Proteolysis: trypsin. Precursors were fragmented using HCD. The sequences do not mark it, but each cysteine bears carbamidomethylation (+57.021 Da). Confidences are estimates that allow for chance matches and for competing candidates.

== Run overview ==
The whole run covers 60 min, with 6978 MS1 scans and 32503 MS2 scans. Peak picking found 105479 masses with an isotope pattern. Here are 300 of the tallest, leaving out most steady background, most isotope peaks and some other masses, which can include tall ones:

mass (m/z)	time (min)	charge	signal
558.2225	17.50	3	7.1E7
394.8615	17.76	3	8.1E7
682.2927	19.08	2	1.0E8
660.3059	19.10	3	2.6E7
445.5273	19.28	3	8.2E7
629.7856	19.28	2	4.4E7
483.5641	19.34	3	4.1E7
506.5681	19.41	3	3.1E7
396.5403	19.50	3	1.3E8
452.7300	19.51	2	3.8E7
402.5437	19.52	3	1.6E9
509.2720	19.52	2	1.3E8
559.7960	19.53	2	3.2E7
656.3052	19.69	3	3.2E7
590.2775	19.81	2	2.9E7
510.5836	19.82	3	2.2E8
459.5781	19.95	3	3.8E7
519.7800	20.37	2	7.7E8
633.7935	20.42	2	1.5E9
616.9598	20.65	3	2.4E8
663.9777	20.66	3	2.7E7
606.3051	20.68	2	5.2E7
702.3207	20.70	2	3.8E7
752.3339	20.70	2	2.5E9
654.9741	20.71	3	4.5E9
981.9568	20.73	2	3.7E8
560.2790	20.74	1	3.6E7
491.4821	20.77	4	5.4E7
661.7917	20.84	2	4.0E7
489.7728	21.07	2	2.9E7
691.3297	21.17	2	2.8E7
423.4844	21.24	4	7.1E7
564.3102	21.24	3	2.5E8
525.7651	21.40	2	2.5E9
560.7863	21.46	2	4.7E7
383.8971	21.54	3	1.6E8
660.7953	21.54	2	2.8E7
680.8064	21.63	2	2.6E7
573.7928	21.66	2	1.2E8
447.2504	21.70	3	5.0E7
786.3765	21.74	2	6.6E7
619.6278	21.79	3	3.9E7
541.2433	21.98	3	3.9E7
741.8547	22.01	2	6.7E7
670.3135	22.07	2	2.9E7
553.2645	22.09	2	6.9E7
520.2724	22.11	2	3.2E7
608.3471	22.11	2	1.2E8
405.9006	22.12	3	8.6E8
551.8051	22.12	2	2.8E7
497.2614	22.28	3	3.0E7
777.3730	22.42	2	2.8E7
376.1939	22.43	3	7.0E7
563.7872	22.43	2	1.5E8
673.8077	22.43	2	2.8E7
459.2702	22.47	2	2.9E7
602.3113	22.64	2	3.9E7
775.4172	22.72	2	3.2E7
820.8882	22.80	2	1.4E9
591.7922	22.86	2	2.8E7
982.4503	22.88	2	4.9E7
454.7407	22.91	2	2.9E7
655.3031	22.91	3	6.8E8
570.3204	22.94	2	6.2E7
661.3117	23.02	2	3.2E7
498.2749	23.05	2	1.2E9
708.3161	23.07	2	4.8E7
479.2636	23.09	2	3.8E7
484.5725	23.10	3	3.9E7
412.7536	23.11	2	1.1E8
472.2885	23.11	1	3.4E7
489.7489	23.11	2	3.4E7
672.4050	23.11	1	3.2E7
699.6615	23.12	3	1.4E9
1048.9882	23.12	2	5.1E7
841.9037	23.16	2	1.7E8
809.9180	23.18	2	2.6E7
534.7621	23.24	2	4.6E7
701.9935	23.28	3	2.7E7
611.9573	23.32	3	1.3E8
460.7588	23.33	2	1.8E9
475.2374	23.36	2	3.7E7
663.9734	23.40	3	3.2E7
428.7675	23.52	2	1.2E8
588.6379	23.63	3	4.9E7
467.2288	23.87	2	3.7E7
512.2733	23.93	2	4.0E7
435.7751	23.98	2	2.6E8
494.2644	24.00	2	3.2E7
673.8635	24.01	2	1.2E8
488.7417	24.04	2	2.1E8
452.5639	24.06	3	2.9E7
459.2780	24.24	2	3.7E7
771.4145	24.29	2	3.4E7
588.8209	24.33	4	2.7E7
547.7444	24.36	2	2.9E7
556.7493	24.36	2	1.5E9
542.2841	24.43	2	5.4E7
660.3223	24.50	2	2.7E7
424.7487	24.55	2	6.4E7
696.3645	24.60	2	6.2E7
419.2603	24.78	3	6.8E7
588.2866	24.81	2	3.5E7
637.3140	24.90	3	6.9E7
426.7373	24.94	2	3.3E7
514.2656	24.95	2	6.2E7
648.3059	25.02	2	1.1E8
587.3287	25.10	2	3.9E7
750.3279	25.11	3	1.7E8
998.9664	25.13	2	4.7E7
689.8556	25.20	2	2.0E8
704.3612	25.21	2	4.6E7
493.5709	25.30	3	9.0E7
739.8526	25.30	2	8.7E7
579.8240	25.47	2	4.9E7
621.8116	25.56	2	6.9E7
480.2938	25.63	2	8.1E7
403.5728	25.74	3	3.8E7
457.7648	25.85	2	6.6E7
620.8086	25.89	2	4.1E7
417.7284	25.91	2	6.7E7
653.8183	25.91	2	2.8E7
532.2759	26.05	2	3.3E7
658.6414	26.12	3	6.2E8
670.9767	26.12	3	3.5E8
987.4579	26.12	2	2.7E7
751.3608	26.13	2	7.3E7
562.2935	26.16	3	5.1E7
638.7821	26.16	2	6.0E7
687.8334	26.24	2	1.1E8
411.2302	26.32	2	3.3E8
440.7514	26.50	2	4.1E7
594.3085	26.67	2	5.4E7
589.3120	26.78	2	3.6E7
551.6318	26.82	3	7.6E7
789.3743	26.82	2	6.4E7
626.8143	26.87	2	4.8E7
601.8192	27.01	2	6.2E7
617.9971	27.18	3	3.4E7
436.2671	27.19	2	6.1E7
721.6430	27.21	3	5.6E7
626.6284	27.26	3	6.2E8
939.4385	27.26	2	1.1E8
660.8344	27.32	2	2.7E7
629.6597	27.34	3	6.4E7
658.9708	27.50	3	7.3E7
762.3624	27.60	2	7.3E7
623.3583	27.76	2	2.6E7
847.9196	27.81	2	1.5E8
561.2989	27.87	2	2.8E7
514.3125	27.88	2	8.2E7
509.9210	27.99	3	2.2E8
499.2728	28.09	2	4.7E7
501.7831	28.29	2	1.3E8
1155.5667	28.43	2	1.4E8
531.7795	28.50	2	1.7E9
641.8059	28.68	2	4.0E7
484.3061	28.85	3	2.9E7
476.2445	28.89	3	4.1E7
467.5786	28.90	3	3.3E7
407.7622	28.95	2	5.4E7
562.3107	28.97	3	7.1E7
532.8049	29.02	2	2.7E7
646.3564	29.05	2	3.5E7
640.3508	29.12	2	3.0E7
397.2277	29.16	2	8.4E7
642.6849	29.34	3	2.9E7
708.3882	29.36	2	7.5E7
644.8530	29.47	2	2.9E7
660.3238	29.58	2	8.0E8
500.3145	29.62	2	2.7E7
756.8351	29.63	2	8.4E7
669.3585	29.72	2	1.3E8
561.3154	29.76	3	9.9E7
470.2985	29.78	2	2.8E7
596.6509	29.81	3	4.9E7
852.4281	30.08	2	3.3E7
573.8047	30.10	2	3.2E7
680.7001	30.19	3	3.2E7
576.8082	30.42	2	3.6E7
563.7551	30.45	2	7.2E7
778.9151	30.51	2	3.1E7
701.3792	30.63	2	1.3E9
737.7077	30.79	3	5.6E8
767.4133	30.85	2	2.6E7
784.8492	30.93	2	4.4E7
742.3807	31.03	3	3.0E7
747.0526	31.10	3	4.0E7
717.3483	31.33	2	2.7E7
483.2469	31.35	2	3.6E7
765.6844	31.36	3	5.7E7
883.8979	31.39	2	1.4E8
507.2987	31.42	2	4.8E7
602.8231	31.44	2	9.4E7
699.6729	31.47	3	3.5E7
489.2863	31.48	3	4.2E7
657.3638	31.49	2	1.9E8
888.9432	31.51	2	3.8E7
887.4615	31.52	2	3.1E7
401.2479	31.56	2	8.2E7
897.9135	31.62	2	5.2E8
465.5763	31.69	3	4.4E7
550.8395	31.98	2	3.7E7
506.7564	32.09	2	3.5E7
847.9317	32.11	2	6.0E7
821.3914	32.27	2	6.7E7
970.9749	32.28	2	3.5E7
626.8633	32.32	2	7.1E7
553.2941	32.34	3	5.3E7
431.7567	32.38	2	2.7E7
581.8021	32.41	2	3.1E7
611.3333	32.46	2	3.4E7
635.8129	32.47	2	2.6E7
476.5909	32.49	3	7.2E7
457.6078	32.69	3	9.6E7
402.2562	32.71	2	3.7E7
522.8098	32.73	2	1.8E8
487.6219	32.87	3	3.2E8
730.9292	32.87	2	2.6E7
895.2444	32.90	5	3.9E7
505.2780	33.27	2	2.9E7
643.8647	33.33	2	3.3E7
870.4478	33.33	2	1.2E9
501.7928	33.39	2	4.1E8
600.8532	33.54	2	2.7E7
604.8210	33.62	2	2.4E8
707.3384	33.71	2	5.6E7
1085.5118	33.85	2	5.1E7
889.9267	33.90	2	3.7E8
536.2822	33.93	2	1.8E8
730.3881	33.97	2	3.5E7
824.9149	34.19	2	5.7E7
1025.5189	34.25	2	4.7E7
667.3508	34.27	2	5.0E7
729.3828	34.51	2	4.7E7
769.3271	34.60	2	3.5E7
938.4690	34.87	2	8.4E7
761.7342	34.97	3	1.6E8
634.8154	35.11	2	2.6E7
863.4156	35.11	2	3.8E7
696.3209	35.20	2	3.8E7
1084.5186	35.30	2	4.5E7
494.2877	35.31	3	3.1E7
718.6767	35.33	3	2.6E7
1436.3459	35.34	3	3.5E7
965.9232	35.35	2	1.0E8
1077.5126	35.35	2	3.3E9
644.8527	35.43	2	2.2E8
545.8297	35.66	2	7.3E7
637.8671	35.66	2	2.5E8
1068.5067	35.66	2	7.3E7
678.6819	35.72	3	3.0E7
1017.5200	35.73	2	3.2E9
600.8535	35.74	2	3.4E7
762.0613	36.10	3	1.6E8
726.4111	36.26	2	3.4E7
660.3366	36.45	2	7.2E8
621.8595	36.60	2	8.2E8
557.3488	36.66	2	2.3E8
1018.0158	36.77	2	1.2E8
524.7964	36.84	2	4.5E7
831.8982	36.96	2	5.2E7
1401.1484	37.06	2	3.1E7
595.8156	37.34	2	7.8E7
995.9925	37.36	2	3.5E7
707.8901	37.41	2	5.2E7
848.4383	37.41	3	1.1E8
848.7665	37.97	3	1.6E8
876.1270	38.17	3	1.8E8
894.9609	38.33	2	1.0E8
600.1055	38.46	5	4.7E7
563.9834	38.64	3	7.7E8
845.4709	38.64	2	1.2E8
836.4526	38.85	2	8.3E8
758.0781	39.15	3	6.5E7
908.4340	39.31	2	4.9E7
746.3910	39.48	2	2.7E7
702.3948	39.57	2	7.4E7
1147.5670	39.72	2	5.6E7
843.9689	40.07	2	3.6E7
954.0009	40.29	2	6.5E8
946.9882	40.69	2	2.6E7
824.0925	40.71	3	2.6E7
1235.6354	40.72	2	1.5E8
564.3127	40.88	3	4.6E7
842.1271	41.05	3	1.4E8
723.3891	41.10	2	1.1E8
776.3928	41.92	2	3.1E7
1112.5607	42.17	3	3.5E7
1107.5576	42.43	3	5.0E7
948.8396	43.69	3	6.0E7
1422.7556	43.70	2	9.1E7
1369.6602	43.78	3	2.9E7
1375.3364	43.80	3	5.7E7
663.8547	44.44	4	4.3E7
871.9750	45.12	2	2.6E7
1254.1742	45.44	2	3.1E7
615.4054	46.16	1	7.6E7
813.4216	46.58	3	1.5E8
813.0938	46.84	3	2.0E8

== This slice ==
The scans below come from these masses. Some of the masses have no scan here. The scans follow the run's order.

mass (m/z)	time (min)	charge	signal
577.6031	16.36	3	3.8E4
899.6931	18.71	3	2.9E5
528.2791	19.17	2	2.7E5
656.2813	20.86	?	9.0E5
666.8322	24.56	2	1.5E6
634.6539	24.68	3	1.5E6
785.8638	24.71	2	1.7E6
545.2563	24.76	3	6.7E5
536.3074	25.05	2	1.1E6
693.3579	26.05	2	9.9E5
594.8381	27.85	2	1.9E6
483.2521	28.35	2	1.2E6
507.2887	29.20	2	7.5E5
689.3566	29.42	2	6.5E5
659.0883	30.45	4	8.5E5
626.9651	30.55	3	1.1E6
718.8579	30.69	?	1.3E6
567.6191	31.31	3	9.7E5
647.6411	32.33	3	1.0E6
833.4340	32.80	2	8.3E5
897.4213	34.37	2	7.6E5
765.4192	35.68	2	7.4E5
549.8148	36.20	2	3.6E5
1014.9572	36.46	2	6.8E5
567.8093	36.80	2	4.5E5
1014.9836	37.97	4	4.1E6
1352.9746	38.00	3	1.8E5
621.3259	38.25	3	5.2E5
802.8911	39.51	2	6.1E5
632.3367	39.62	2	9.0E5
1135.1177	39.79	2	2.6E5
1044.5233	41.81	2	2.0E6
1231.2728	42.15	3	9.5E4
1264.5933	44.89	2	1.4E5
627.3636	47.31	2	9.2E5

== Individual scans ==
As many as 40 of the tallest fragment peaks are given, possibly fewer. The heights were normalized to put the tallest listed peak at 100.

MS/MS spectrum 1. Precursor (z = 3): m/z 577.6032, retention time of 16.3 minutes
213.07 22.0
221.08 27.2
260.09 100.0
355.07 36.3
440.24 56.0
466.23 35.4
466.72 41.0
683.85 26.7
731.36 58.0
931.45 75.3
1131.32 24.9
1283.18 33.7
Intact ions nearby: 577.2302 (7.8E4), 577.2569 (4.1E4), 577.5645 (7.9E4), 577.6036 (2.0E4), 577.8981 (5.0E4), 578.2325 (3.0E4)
Call: no peptide assigned

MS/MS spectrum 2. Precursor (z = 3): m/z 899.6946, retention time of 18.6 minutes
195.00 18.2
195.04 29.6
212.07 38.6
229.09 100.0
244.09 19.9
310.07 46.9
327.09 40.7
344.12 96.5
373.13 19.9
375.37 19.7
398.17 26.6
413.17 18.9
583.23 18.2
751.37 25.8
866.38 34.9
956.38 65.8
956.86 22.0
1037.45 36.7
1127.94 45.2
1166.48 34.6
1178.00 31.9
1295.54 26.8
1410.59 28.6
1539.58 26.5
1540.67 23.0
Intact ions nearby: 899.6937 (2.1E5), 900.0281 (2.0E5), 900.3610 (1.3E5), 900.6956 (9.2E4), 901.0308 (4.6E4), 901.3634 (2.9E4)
Call: NNDVDDINEEEDEEGNDEDTMKK
Match confidence: 90%
Fragment matches: 751.37 [y6] | 866.38 [y7] | 1037.45 [y9] | 1295.54 [y11] | 956.38 [y16(2+)] | 1127.94 [y19(2+)] | 229.09 [b2] | 344.12 [b3] | 212.07 [b2-NH3] | 327.09 [b3-NH3] | 244.09 [internal NE] | 373.13 [internal NEE]

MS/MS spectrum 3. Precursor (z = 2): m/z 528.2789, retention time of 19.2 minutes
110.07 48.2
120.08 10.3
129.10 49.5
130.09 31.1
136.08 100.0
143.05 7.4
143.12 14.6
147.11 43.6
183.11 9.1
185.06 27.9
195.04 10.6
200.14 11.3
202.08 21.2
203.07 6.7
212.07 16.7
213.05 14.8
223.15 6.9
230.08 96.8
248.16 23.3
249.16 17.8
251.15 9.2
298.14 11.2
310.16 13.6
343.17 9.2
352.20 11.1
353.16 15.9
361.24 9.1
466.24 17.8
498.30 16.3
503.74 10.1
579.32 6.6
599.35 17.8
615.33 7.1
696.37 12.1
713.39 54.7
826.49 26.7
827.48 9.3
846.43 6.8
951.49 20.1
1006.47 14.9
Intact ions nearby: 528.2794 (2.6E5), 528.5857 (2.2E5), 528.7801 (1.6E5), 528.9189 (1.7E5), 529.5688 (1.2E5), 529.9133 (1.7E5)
Call: DNINTHLTK
Match confidence: 99%
Fragment matches: 147.11 [y1] | 248.16 [y2] | 361.24 [y3] | 498.30 [y4] | 599.35 [y5] | 713.39 [y6] | 826.49 [y7] | 230.08 [b2] | 343.17 [b3] | 129.10 [y1-H2O] | 130.09 [y1-NH3] | 696.37 [y6-NH3] | 212.07 [b2-H2O] | 213.05 [b2-NH3] | 202.08 [a2] | 223.15 [internal HL-CO] | 251.15 [internal HL] | 352.20 [internal THL] | 353.16 [internal NTH] | 466.24 [internal INTH] | 110.07 [Imm-H]

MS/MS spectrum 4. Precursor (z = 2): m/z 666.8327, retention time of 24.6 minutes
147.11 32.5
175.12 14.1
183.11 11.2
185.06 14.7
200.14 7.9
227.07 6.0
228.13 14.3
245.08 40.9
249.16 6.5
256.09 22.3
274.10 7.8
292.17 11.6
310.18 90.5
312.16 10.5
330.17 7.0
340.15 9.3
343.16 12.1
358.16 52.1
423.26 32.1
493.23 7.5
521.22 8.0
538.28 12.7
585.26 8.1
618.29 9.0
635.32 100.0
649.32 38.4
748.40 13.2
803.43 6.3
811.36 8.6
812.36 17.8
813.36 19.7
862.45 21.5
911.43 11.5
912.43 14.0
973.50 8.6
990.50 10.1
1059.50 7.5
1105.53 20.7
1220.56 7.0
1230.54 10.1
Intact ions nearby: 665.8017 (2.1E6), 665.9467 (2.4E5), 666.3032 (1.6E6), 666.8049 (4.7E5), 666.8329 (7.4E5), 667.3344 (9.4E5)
Call: INDQNIPSFER
Match confidence: 99%
Fragment matches: 175.12 [y1] | 635.32 [y5] | 748.40 [y6] | 862.45 [y7] | 990.50 [y8] | 1105.53 [y9] | 228.13 [b2] | 343.16 [b3] | 585.26 [b5] | 618.29 [y5-NH3] | 200.14 [a2]

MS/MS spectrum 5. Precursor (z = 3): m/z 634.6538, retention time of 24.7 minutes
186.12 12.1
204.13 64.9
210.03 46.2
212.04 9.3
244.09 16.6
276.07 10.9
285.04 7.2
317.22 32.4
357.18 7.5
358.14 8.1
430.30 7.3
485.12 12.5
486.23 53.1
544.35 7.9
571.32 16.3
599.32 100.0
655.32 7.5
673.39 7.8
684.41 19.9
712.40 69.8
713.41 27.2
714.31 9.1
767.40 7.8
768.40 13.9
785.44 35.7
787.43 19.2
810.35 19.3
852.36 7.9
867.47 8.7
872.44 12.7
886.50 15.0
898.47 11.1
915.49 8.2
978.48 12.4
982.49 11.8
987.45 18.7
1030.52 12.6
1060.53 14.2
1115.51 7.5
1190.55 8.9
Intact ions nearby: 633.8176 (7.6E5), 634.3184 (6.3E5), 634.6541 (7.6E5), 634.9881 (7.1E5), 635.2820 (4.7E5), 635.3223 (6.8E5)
Call: RAEEILCDQNENIIGK
Match confidence: 99%
Fragment matches: 204.13 [y2] | 317.22 [y3] | 430.30 [y4] | 544.35 [y5] | 673.39 [y6] | 787.43 [y7] | 915.49 [y8] | 1030.52 [y9] | 1190.55 [y10] | 357.18 [b3] | 486.23 [b4] | 599.32 [b5] | 712.40 [b6] | 872.44 [b7] | 987.45 [b8] | 1115.51 [b9] | 186.12 [y2-H2O] | 898.47 [y8-NH3] | 571.32 [a5] | 684.41 [a6] | 244.09 [internal DQ] | 276.07 [internal CD] | 358.14 [internal DQN]

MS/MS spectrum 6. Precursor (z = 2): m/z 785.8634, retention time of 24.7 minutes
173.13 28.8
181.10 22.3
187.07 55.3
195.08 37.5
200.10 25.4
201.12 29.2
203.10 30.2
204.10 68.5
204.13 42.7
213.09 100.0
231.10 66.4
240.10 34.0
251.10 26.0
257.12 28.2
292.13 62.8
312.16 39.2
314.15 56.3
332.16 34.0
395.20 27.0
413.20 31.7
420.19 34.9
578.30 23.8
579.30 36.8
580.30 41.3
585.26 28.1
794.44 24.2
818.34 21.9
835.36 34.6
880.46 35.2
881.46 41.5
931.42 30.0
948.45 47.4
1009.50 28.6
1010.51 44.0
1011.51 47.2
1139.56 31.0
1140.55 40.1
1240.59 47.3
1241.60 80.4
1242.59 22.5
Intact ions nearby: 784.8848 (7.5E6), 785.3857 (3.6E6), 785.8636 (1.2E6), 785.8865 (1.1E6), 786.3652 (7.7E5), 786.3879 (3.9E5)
Call: YSLDQNNIYQQAN
Match confidence: 90%
Fragment matches: 204.10 [y2] | 332.16 [y3] | 251.10 [b2] | 835.36 [b7] | 948.45 [b8] | 187.07 [y2-NH3] | 314.15 [y3-H2O] | 818.34 [b7-NH3] | 931.42 [b8-NH3] | 420.19 [internal YQQ]

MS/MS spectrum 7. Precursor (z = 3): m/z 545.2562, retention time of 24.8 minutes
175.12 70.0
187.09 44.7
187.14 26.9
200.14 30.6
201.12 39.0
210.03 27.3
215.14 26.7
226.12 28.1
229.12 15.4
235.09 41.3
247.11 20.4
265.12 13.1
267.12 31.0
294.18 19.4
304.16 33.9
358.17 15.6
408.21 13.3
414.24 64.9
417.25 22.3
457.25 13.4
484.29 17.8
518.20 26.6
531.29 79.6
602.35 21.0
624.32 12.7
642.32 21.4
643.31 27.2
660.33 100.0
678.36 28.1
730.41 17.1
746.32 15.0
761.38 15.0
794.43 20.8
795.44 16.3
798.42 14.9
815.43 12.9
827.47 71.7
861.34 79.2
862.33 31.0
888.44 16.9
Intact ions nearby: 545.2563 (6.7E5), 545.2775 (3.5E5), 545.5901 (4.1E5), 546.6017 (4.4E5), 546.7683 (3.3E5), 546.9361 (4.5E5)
Call: KNDCLDDIENIER
Match confidence: 99%
Fragment matches: 175.12 [y1] | 304.16 [y2] | 417.25 [y3] | 531.29 [y4] | 660.33 [y5] | 888.44 [y7] | 358.17 [b3] | 518.20 [b4] | 746.32 [b6] | 861.34 [b7] | 642.32 [y5-H2O] | 643.31 [y5-NH3] | 226.12 [b2-NH3] | 201.12 [internal LD-CO] | 229.12 [internal LD]

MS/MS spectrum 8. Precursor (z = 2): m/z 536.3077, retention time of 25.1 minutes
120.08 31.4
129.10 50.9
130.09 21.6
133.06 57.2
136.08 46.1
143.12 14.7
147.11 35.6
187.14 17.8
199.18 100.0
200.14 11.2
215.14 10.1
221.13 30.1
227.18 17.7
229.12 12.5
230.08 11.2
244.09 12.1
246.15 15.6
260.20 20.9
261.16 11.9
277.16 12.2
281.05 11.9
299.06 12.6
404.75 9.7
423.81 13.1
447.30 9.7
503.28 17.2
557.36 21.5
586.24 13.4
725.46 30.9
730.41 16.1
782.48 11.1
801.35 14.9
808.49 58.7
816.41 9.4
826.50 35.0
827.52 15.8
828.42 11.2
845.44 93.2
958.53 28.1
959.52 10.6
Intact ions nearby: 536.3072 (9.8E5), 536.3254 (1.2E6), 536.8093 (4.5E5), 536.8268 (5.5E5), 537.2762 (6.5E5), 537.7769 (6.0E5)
Call: IIDNINEIK
Match confidence: 99%
Fragment matches: 147.11 [y1] | 260.20 [y2] | 503.28 [y4] | 730.41 [y6] | 845.44 [y7] | 958.53 [y8] | 227.18 [b2] | 129.10 [y1-H2O] | 130.09 [y1-NH3] | 828.42 [y7-NH3] | 199.18 [a2]

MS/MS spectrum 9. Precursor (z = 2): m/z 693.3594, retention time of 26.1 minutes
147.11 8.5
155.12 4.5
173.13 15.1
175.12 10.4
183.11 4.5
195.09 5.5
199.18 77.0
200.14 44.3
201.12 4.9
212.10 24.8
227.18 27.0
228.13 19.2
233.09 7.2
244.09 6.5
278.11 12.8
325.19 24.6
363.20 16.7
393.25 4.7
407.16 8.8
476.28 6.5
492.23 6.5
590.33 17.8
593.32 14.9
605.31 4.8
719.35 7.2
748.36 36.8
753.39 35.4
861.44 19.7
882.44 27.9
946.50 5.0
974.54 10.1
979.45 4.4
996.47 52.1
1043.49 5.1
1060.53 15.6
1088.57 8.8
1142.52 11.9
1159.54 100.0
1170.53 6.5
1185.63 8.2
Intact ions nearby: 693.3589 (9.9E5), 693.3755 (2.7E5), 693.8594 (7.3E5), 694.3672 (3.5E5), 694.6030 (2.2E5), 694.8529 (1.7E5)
Call: LIYNEYNISTR
Match confidence: 99%
Fragment matches: 175.12 [y1] | 363.20 [y3] | 476.28 [y4] | 590.33 [y5] | 753.39 [y6] | 882.44 [y7] | 996.47 [y8] | 1159.54 [y9] | 227.18 [b2] | 979.45 [y8-NH3] | 1142.52 [y9-NH3] | 199.18 [a2] | 173.13 [internal IS-CO] | 183.11 [internal IS-H2O] | 200.14 [internal NI-CO] | 201.12 [internal IS] | 228.13 [internal NI] | 244.09 [internal NE] | 278.11 [internal YN] | 407.16 [internal YNE]

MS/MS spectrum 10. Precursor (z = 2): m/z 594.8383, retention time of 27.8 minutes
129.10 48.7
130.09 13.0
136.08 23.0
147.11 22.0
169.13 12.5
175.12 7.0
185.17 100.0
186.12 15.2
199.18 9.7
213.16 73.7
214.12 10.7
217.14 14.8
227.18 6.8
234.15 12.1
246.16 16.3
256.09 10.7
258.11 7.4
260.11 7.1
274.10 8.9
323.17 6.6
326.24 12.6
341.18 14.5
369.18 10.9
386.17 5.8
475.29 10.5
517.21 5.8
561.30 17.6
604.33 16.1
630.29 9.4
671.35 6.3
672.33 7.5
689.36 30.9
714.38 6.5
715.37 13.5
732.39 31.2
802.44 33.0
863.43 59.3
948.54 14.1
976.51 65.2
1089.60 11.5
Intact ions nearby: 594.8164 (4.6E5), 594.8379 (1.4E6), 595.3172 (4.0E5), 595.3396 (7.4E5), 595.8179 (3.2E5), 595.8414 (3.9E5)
Call: VLLMQEQLSK
Match confidence: 99%
Fragment matches: 147.11 [y1] | 234.15 [y2] | 475.29 [y4] | 604.33 [y5] | 732.39 [y6] | 863.43 [y7] | 976.51 [y8] | 1089.60 [y9] | 213.16 [b2] | 326.24 [b3] | 714.38 [b6] | 129.10 [y1-H2O] | 130.09 [y1-NH3] | 715.37 [y6-NH3] | 185.17 [a2] | 199.18 [internal LL-CO] | 227.18 [internal LL] | 258.11 [internal QE] | 260.11 [internal MQ] | 386.17 [internal QEQ] | 517.21 [internal MQEQ]

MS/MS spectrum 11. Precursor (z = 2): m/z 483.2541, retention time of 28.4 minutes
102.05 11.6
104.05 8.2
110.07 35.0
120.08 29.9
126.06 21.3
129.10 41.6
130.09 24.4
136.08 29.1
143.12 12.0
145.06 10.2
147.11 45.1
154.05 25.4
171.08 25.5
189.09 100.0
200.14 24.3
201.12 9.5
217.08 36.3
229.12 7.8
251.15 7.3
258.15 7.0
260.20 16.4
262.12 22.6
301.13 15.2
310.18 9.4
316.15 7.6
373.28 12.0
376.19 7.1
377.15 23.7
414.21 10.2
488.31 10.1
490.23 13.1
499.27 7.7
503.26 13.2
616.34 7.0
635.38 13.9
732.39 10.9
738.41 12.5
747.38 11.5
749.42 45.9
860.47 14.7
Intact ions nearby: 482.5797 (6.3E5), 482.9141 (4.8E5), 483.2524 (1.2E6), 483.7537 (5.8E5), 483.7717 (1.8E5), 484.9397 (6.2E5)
Call: SENFDLLK
Match confidence: 99%
Fragment matches: 147.11 [y1] | 260.20 [y2] | 373.28 [y3] | 488.31 [y4] | 635.38 [y5] | 749.42 [y6] | 217.08 [b2] | 129.10 [y1-H2O] | 130.09 [y1-NH3] | 732.39 [y6-NH3] | 189.09 [a2] | 201.12 [internal DL-CO] | 229.12 [internal DL] | 262.12 [internal NF] | 376.19 [internal FDL] | 377.15 [internal NFD] | 490.23 [internal NFDL] | 102.05 [Imm-E] | 120.08 [Imm-F]

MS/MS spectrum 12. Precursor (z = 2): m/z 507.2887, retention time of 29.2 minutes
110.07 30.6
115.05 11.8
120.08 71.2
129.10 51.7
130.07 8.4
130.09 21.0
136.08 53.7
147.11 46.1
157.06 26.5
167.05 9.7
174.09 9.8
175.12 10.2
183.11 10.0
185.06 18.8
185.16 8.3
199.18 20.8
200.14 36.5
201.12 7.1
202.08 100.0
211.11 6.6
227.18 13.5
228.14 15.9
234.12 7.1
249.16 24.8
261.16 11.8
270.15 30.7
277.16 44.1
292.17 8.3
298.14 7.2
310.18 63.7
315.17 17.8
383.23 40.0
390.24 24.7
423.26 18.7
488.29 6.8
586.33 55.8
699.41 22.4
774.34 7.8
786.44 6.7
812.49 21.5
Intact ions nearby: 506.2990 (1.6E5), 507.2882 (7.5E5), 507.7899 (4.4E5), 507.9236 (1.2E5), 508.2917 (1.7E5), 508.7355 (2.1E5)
Call: SNLIYLYK
Match confidence: 70%
Other contenders: SNIIYIYK (30%)
Leucine and isoleucine cannot be told apart here.
Fragment matches (first sequence): 147.11 [y1] | 310.18 [y2] | 423.26 [y3] | 586.33 [y4] | 699.41 [y5] | 812.49 [y6] | 202.08 [b2] | 315.17 [b3] | 129.10 [y1-H2O] | 130.09 [y1-NH3] | 292.17 [y2-H2O] | 185.06 [b2-NH3] | 298.14 [b3-NH3] | 174.09 [a2] | 199.18 [internal LI-CO] | 200.14 [internal NL-CO] | 227.18 [internal LI] | 228.14 [internal NL] | 249.16 [internal IY-CO] | 277.16 [internal IY] | 390.24 [internal LIY] | 136.08 [Imm-Y]

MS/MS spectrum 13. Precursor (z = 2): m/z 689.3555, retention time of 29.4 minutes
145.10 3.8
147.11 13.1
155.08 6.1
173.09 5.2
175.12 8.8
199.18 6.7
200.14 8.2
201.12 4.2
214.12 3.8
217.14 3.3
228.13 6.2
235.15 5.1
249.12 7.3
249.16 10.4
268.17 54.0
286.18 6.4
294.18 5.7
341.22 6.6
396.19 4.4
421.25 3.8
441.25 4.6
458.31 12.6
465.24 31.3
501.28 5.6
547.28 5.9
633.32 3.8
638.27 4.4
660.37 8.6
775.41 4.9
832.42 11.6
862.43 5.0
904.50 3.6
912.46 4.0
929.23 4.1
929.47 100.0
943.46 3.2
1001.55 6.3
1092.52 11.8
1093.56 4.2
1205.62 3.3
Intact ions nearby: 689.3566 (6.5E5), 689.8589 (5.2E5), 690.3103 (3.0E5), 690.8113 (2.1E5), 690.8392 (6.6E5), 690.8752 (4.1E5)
Call: ATLYPGDSDGLLR
Match confidence: 99%
Fragment matches: 175.12 [y1] | 458.31 [y4] | 660.37 [y6] | 775.41 [y7] | 832.42 [y8] | 929.47 [y9] | 465.24 [y9(2+)] | 1092.52 [y10] | 1205.62 [y11] | 173.09 [b2] | 286.18 [b3] | 155.08 [b2-H2O] | 268.17 [b3-H2O] | 145.10 [a2]

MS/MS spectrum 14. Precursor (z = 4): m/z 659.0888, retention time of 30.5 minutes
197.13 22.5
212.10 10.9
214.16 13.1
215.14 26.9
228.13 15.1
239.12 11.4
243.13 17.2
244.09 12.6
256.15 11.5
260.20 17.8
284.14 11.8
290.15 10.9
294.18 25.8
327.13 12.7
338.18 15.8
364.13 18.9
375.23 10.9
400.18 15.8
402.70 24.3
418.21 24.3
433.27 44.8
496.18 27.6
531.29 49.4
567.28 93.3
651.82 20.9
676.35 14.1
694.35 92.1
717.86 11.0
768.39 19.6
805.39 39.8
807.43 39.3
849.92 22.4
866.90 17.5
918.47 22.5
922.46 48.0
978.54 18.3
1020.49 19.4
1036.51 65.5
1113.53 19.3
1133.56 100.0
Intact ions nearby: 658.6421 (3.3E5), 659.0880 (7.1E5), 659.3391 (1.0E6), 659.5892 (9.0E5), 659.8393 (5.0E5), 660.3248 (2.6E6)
Call: QLSIHNELYTNENVDKDINVFK
Match confidence: 90%
Fragment matches: 294.18 [y2] | 197.13 [y3(2+)] | 717.86 [y12(2+)] | 768.39 [y13(2+)] | 849.92 [y14(2+)] | 338.18 [b6-H2O(2+)] | 805.39 [b7-NH3] | 402.70 [b7-H2O(2+)] | 918.47 [b8-NH3] | 214.16 [a2]

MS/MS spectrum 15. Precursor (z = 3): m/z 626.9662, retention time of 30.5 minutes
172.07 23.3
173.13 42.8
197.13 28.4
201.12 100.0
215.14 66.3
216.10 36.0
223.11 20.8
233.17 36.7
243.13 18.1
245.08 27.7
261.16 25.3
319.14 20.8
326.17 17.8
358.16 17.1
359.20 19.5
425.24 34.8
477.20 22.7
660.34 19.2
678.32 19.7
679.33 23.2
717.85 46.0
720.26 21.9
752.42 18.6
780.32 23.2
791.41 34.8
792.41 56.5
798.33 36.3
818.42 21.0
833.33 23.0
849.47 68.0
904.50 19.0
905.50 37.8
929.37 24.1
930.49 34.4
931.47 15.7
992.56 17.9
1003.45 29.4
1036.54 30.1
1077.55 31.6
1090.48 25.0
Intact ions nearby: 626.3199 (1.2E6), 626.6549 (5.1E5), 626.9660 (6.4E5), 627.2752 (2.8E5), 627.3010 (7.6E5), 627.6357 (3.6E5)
Call: DLESHSEMTPTYDLLK
Match confidence: 90%
Fragment matches: 752.42 [y6] | 849.47 [y7] | 425.24 [y7(2+)] | 717.85 [y12(2+)] | 358.16 [b3] | 798.33 [b7] | 929.37 [b8] | 780.32 [b7-H2O] | 201.12 [a2] | 477.20 [internal PTYD]

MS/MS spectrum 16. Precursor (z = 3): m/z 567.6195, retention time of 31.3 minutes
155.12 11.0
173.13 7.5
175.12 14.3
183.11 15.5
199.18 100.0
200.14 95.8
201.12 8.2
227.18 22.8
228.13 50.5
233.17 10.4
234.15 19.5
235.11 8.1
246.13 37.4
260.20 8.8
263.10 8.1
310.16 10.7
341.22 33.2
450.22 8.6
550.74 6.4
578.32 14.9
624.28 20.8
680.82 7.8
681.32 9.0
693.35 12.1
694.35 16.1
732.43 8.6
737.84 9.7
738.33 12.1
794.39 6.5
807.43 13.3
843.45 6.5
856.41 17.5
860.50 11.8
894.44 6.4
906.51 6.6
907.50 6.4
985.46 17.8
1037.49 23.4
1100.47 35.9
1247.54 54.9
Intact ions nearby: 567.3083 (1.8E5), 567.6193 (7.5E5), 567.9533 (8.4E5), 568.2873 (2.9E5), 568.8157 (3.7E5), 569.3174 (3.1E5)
Call: IINIFDEYDKSESK
Match confidence: 99%
Fragment matches: 234.15 [y2] | 450.22 [y4] | 578.32 [y5] | 693.35 [y6] | 856.41 [y7] | 985.46 [y8] | 1100.47 [y9] | 550.74 [y9(2+)] | 1247.54 [y10] | 624.28 [y10(2+)] | 680.82 [y11(2+)] | 737.84 [y12(2+)] | 794.39 [y13(2+)] | 227.18 [b2] | 341.22 [b3] | 199.18 [a2] | 200.14 [internal IN-CO] | 228.13 [internal IN] | 263.10 [internal FD]

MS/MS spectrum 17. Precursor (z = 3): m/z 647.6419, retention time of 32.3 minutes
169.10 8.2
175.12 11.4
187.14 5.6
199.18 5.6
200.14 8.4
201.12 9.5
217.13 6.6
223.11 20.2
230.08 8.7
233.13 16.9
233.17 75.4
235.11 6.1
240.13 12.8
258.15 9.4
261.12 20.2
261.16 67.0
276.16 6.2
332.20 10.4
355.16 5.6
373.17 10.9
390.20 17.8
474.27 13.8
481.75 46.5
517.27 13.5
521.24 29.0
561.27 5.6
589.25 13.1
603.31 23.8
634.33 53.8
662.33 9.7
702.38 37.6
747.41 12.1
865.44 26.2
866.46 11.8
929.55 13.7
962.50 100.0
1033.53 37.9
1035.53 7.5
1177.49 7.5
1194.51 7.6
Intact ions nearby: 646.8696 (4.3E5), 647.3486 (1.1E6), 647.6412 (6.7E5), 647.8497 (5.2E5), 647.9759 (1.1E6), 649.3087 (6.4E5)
Call: EKDFSPFDNNILMNEK
Match confidence: 90%
Fragment matches: 276.16 [y2] | 390.20 [y3] | 521.24 [y4] | 261.12 [y4(2+)] | 634.33 [y5] | 747.41 [y6] | 258.15 [b2] | 373.17 [b3] | 1194.51 [b10] | 240.13 [b2-H2O] | 355.16 [b3-H2O] | 1177.49 [b10-NH3]

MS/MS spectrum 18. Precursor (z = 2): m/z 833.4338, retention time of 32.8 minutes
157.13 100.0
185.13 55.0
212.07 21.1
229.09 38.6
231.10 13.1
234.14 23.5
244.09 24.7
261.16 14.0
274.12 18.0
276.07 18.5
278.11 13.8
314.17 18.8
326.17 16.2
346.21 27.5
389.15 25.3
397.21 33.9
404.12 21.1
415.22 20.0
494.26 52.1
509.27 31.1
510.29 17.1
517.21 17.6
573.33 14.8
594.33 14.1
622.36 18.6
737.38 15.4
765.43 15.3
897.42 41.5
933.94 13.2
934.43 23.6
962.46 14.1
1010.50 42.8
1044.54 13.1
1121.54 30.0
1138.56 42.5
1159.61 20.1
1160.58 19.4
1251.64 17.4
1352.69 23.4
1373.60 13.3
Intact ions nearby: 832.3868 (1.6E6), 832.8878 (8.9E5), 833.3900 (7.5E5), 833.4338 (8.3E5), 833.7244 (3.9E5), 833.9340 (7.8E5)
Call: AIETLQLCDIYAQK
Match confidence: 99%
Fragment matches: 346.21 [y3] | 509.27 [y4] | 622.36 [y5] | 737.38 [y6] | 897.42 [y7] | 1010.50 [y8] | 1138.56 [y9] | 1251.64 [y10] | 1352.69 [y11] | 185.13 [b2] | 314.17 [b3] | 415.22 [b4] | 1121.54 [y9-NH3] | 397.21 [b4-H2O] | 510.29 [b5-H2O] | 157.13 [a2] | 231.10 [internal ET] | 274.12 [internal LC] | 276.07 [internal CD] | 389.15 [internal LCD] | 517.21 [internal QLCD]

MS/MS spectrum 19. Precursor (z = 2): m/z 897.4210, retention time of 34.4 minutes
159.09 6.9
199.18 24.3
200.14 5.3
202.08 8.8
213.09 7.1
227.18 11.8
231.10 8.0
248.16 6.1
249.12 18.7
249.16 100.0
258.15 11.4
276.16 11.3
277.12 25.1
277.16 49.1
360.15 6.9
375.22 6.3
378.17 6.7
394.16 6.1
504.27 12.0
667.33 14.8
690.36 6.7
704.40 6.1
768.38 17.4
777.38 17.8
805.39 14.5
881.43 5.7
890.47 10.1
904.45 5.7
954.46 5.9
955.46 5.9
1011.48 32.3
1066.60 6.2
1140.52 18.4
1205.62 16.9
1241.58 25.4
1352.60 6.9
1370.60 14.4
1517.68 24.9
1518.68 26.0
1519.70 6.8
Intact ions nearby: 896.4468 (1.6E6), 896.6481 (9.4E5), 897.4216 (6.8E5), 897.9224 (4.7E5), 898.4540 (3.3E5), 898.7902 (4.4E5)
Call: YIFETEGWTYEVEK
Match confidence: 99%
Fragment matches: 276.16 [y2] | 375.22 [y3] | 504.27 [y4] | 667.33 [y5] | 768.38 [y6] | 954.46 [y7] | 1011.48 [y8] | 1140.52 [y9] | 1241.58 [y10] | 1370.60 [y11] | 1517.68 [y12] | 277.16 [b2] | 1518.68 [b12] | 258.15 [y2-H2O] | 1352.60 [y11-H2O] | 249.16 [a2] | 213.09 [internal ET-H2O] | 231.10 [internal ET] | 249.12 [internal FE-CO] | 277.12 [internal FE] | 360.15 [internal FET-H2O] | 378.17 [internal FET] | 394.16 [internal TYE] | 159.09 [Imm-W] | 955.46 [y7+i]

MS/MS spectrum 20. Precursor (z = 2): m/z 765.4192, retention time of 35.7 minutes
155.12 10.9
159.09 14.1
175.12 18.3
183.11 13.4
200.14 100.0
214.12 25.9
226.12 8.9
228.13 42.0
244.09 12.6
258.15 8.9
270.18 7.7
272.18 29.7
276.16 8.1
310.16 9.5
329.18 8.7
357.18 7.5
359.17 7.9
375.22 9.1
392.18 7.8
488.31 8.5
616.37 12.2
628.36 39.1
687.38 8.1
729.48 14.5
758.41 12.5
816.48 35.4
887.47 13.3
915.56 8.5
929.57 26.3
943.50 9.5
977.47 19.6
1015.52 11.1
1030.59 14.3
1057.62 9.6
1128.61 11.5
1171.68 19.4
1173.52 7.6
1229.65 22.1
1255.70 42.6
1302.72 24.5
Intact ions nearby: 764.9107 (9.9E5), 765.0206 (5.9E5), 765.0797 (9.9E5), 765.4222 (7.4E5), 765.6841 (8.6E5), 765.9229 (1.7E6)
Call: NIMNQISIQLVEK
Match confidence: 90%
Fragment matches: 276.16 [y2] | 375.22 [y3] | 488.31 [y4] | 616.37 [y5] | 816.48 [y7] | 929.57 [y8] | 1057.62 [y9] | 1171.68 [y10] | 1302.72 [y11] | 228.13 [b2] | 359.17 [b3] | 258.15 [y2-H2O] | 200.14 [a2] | 329.18 [internal QIS]

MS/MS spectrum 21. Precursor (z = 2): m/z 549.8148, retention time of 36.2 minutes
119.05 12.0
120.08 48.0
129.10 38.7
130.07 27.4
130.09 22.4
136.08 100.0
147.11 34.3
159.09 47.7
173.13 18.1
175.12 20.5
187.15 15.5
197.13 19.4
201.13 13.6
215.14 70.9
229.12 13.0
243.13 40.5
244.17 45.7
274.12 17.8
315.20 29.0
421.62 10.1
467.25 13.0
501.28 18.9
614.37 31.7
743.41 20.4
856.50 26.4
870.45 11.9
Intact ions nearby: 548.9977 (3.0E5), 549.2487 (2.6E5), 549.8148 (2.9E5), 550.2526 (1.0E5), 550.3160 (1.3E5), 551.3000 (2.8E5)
Call: ELLELWAPK
Match confidence: 99%
Fragment matches: 147.11 [y1] | 244.17 [y2] | 315.20 [y3] | 501.28 [y4] | 614.37 [y5] | 743.41 [y6] | 856.50 [y7] | 243.13 [b2] | 129.10 [y1-H2O] | 130.09 [y1-NH3] | 467.25 [b4-H2O] | 215.14 [a2] | 159.09 [Imm-W]

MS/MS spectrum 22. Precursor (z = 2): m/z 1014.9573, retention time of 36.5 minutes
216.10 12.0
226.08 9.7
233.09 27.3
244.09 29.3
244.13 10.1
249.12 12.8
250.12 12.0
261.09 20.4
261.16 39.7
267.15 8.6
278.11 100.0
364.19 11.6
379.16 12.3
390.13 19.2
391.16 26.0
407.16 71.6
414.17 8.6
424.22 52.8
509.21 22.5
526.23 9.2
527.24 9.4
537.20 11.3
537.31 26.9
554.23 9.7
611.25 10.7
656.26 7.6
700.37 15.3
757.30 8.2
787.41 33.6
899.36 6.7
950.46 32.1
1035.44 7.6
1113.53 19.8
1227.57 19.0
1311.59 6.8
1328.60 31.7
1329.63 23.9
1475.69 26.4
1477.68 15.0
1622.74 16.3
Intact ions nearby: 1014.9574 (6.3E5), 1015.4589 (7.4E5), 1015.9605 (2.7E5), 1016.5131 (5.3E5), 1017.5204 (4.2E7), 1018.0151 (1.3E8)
Call: YNEFFTNYYSYIYNK
Match confidence: 99%
Fragment matches: 261.16 [y2] | 424.22 [y3] | 537.31 [y4] | 700.37 [y5] | 787.41 [y6] | 950.46 [y7] | 1113.53 [y8] | 1227.57 [y9] | 1328.60 [y10] | 1475.69 [y11] | 1622.74 [y12] | 278.11 [b2] | 407.16 [b3] | 554.23 [b4] | 244.13 [y2-NH3] | 1311.59 [y10-NH3] | 261.09 [b2-NH3] | 390.13 [b3-NH3] | 537.20 [b4-NH3] | 899.36 [b7-NH3] | 250.12 [a2] | 379.16 [a3] | 216.10 [internal TN] | 226.08 [internal NE-H2O] | 244.09 [internal NE] | 249.12 [internal FT] | 364.19 [internal SYI] | 391.16 [internal NEF] | 414.17 [internal YYS]

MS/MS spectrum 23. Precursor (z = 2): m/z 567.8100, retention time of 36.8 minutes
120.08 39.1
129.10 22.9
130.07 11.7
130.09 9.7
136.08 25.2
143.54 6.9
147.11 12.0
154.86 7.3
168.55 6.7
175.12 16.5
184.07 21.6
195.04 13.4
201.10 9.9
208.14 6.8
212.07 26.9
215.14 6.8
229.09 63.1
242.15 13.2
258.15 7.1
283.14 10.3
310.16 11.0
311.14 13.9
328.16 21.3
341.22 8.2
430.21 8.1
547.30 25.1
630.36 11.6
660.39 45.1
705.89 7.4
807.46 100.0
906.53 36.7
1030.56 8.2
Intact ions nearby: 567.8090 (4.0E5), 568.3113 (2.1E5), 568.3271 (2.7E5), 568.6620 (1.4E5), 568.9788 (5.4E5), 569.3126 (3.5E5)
Call: NNVFLQMLR
Match confidence: 99%
Fragment matches: 175.12 [y1] | 547.30 [y4] | 660.39 [y5] | 807.46 [y6] | 906.53 [y7] | 229.09 [b2] | 328.16 [b3] | 212.07 [b2-NH3] | 310.16 [b3-H2O] | 311.14 [b3-NH3] | 201.10 [a2] | 242.15 [internal LQ] | 120.08 [Imm-F]

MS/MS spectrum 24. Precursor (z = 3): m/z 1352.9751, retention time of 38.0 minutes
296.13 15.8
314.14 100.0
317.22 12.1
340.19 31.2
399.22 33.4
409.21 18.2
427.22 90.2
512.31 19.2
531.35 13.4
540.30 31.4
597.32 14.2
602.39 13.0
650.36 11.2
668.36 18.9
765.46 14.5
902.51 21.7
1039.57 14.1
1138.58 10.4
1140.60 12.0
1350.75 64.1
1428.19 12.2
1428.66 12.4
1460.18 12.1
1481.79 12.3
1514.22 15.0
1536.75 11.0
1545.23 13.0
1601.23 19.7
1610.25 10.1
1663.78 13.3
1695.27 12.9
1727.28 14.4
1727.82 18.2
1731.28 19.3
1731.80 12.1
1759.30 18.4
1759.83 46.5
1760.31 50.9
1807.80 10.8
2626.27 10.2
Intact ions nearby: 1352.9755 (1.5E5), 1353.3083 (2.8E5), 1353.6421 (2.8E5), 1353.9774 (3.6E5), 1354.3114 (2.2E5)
Call: SPELIGAGDQGIM[+15.9949]FGYATDETENYMPLTHHYATLLGK
Match confidence: 85%
Other contenders: SPELIGAGDQGIMFGYATDETENYM[+15.9949]PLTHHYATLLGK (5%)
Too few site-determining ions to place the modification firmly.
Fragment matches (first sequence): 317.22 [y3] | 531.35 [y5] | 602.39 [y6] | 765.46 [y7] | 902.51 [y8] | 1039.57 [y9] | 1350.75 [y12] | 1481.79 [y13] | 1460.18 [y25(2+)] | 1545.23 [y27(2+)] | 1695.27 [y30(2+)] | 1759.30 [y32(2+)] | 314.14 [b3] | 427.22 [b4] | 540.30 [b5] | 597.32 [b6] | 668.36 [b7] | 1138.58 [b12] | 296.13 [b3-H2O] | 409.21 [b4-H2O] | 650.36 [b7-H2O] | 399.22 [a4] | 512.31 [a5] | 340.19 [internal PEL]

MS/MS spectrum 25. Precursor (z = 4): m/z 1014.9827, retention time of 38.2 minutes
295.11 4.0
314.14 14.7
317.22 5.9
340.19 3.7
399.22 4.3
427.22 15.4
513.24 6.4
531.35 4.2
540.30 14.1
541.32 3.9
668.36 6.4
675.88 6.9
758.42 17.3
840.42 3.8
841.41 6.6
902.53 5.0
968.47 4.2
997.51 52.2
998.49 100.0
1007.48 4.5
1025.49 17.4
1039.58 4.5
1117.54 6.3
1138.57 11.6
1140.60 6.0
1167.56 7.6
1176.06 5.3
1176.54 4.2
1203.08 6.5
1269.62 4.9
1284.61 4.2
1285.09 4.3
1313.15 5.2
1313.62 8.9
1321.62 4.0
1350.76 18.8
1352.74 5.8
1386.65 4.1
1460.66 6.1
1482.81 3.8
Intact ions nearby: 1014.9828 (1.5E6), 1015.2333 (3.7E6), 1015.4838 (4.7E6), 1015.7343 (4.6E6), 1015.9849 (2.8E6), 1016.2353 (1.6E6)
Same neutral mass as scan 24, at another charge and at about the same time. The peaks in common include that scan's b4, b5, b7, b12, y3, y5, y9 and y12.
Call: SPELIGAGDQGIM[+15.9949]FGYATDETENYMPLTHHYATLLGK
Match confidence: 90%
Fragment matches: 317.22 [y3] | 531.35 [y5] | 1039.58 [y9] | 1140.60 [y10] | 1350.76 [y12] | 675.88 [y12(2+)] | 1167.56 [y20(2+)] | 1203.08 [y21(2+)] | 1284.61 [y22(2+)] | 1386.65 [y24(2+)] | 314.14 [b3] | 427.22 [b4] | 540.30 [b5] | 668.36 [b7] | 840.42 [b9] | 968.47 [b10] | 1025.49 [b11] | 1138.57 [b12] | 1007.48 [b11-H2O] | 399.22 [a4]

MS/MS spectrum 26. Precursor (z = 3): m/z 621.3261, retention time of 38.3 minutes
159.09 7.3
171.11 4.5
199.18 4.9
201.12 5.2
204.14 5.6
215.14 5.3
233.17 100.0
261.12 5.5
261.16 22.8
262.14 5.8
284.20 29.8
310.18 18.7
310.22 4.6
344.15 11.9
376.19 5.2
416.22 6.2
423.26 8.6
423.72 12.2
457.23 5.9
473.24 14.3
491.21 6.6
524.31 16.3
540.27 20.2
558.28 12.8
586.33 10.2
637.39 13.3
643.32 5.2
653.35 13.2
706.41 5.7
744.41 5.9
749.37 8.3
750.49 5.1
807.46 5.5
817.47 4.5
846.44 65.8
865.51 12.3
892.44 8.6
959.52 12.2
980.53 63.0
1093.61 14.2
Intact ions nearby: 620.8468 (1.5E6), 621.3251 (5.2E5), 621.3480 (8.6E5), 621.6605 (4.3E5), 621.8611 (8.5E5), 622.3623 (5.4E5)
Call: KGYVSLEDYTAFLIDK
Match confidence: 90%
Fragment matches: 262.14 [y2] | 706.41 [y6] | 807.46 [y7] | 892.44 [b8]
Apparently also in the isolation window: FLDDIITIYK/2 at m/z 620.85, with 261.16 [b2] | 310.18 [y2] | 376.19 [b3] | 423.26 [y3] | 491.21 [b4] | 524.31 [y4] | 637.39 [y5] | 865.51 [y7] | 980.53 [y8] | 1093.61 [y9]

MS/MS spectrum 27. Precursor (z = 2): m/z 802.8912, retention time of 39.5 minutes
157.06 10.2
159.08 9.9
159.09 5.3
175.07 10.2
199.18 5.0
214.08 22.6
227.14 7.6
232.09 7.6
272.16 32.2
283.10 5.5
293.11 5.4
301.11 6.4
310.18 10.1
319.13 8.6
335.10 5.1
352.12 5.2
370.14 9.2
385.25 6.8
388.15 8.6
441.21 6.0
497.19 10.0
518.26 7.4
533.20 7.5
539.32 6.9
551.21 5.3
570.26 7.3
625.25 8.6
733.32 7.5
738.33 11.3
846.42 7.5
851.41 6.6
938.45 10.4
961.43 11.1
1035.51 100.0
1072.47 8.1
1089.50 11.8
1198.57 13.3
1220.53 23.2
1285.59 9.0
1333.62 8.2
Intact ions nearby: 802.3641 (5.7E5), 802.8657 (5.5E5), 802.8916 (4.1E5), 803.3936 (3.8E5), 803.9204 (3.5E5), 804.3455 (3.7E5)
Call: TGLLMQDLYEMYK
Match confidence: 99%
Fragment matches: 310.18 [y2] | 441.21 [y3] | 570.26 [y4] | 733.32 [y5] | 846.42 [y6] | 961.43 [y7] | 1089.50 [y8] | 1220.53 [y9] | 1333.62 [y10] | 159.08 [b2] | 272.16 [b3] | 385.25 [b4] | 1035.51 [b9] | 1072.47 [y8-NH3] | 293.11 [internal YE]

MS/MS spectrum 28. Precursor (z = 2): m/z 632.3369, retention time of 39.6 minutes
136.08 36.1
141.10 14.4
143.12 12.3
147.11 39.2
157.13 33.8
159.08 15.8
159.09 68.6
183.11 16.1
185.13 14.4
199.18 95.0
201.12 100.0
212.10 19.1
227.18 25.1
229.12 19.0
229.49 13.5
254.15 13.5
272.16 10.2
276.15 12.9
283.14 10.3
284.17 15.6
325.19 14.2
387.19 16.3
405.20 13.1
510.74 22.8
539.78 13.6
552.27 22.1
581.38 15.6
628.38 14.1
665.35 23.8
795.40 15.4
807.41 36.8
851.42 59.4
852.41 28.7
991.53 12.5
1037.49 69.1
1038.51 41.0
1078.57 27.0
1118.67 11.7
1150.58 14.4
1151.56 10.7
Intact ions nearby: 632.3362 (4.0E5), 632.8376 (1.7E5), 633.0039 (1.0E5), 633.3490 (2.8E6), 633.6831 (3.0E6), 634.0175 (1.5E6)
Call: LLWGELFEEK
Match confidence: 99%
Fragment matches: 147.11 [y1] | 276.15 [y2] | 405.20 [y3] | 552.27 [y4] | 665.35 [y5] | 851.42 [y7] | 1037.49 [y8] | 1150.58 [y9] | 227.18 [b2] | 510.74 [y8-NH3(2+)] | 199.18 [a2] | 159.09 [Imm-W]

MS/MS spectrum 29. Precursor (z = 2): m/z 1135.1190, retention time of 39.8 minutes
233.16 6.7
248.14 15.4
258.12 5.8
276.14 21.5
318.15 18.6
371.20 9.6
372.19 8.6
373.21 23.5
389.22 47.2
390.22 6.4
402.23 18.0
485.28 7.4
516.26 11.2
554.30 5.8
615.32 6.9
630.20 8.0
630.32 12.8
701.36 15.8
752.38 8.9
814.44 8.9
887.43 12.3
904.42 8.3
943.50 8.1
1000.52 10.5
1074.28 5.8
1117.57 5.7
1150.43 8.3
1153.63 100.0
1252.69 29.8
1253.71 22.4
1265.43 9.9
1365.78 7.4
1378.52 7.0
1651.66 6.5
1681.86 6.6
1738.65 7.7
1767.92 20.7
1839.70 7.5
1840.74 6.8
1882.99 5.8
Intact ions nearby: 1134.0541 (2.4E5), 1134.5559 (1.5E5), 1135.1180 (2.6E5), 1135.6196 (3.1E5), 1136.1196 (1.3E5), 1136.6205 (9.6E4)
Call: QFLISSNNIVPLELANNPASK
Match confidence: 99%
Fragment matches: 402.23 [y4] | 630.32 [y6] | 701.36 [y7] | 814.44 [y8] | 1153.63 [y11] | 1252.69 [y12] | 1365.78 [y13] | 1767.92 [y17] | 276.14 [b2] | 389.22 [b3] | 258.12 [b2-H2O] | 485.28 [b4-NH3] | 887.43 [b8-NH3] | 1000.52 [b9-NH3] | 248.14 [a2]

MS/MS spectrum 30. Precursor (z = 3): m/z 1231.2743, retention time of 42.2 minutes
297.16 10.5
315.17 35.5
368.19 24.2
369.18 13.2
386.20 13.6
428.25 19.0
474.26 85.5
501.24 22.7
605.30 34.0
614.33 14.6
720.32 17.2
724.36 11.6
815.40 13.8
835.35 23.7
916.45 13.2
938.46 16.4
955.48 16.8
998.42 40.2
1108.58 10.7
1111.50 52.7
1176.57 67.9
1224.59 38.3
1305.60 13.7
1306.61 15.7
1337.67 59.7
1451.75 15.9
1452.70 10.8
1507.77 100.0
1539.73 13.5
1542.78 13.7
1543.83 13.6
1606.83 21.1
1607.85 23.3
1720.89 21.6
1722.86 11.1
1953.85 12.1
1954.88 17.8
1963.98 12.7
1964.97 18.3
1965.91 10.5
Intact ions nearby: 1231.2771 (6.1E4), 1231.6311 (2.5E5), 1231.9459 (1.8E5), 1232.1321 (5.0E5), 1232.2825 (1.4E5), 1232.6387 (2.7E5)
Call: NSLLLAPMPTASTSQILGNNESFEPYTSNIYYR
Match confidence: 90%
Fragment matches: 501.24 [y3] | 614.33 [y4] | 815.40 [y6] | 916.45 [y7] | 1176.57 [y9] | 1305.60 [y10] | 1452.70 [y11] | 1539.73 [y12] | 1953.85 [y16] | 315.17 [b3] | 428.25 [b4] | 297.16 [b3-H2O] | 1607.85 [b16-H2O] | 1306.61 [y10+i]
Apparently also in the isolation window: LNGTLDQNVGILILYDDMPETK/2 at m/z 1231.63, with 386.20 [b4] | 474.26 [y4] | 605.30 [y5] | 720.32 [y6] | 835.35 [y7] | 955.48 [b9] | 998.42 [y8] | 1111.50 [y9] | 1337.67 [y11] | 1507.77 [y13] | 1606.83 [y14] | 1720.89 [y15] | 1963.98 [y17]

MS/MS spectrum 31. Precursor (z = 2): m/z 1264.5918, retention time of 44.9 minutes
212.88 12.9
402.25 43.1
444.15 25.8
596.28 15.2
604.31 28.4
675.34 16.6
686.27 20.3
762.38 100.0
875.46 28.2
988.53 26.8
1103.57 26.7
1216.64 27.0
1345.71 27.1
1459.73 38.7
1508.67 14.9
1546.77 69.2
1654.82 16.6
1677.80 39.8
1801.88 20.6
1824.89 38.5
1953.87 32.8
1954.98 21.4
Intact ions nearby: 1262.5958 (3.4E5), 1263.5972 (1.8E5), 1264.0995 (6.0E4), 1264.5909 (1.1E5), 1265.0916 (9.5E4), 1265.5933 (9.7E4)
Call: EMNSLEFMSNEIDLISASDLGGR
Match confidence: 99%
Fragment matches: 402.25 [y4] | 604.31 [y6] | 675.34 [y7] | 762.38 [y8] | 875.46 [y9] | 988.53 [y10] | 1103.57 [y11] | 1216.64 [y12] | 1345.71 [y13] | 1459.73 [y14] | 1546.77 [y15] | 1677.80 [y16] | 1824.89 [y17] | 444.15 [b4-H2O]

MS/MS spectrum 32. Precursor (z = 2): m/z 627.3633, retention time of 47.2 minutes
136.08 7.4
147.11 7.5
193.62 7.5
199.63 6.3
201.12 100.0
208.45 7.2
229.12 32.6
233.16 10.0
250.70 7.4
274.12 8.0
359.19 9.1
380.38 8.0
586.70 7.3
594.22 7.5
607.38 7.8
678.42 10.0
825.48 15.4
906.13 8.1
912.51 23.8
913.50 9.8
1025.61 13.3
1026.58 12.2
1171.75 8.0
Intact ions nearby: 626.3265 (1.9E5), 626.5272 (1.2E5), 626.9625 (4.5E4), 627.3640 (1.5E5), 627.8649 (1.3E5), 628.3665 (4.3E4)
Call: DILSFATFLVK
Match confidence: 99%
Fragment matches: 147.11 [y1] | 607.38 [y5] | 678.42 [y6] | 825.48 [y7] | 912.51 [y8] | 1025.61 [y9] | 229.12 [b2] | 201.12 [a2]

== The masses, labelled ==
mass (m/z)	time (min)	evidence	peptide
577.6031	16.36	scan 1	unlabelled
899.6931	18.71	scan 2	NNDVDDINEEEDEEGNDEDTMKK
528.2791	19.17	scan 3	DNINTHLTK
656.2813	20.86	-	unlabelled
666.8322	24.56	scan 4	INDQNIPSFER
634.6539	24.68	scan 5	RAEEILCDQNENIIGK
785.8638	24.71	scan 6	YSLDQNNIYQQAN
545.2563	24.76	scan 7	KNDCLDDIENIER
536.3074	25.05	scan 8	IIDNINEIK
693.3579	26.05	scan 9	LIYNEYNISTR
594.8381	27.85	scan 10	VLLMQEQLSK
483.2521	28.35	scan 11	SENFDLLK
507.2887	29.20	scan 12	SNLIYLYK (I or L uncertain)
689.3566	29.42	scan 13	ATLYPGDSDGLLR
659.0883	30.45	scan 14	QLSIHNELYTNENVDKDINVFK
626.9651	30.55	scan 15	DLESHSEMTPTYDLLK
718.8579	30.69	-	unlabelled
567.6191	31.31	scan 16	IINIFDEYDKSESK
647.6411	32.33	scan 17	EKDFSPFDNNILMNEK
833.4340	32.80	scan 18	AIETLQLCDIYAQK
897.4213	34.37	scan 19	YIFETEGWTYEVEK
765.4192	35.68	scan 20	NIMNQISIQLVEK
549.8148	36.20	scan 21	ELLELWAPK
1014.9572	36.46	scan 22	YNEFFTNYYSYIYNK
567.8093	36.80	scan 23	NNVFLQMLR
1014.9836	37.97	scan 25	SPELIGAGDQGIM[+15.9949]FGYATDETENYMPLTHHYATLLGK
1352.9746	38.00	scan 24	SPELIGAGDQGIM[+15.9949]FGYATDETENYMPLTHHYATLLGK (site uncertain)
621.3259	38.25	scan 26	KGYVSLEDYTAFLIDK
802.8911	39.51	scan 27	TGLLMQDLYEMYK
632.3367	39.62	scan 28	LLWGELFEEK
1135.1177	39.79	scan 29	QFLISSNNIVPLELANNPASK
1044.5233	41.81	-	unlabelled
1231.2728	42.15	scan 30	NSLLLAPMPTASTSQILGNNESFEPYTSNIYYR
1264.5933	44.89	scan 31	EMNSLEFMSNEIDLISASDLGGR
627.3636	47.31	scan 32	DILSFATFLVK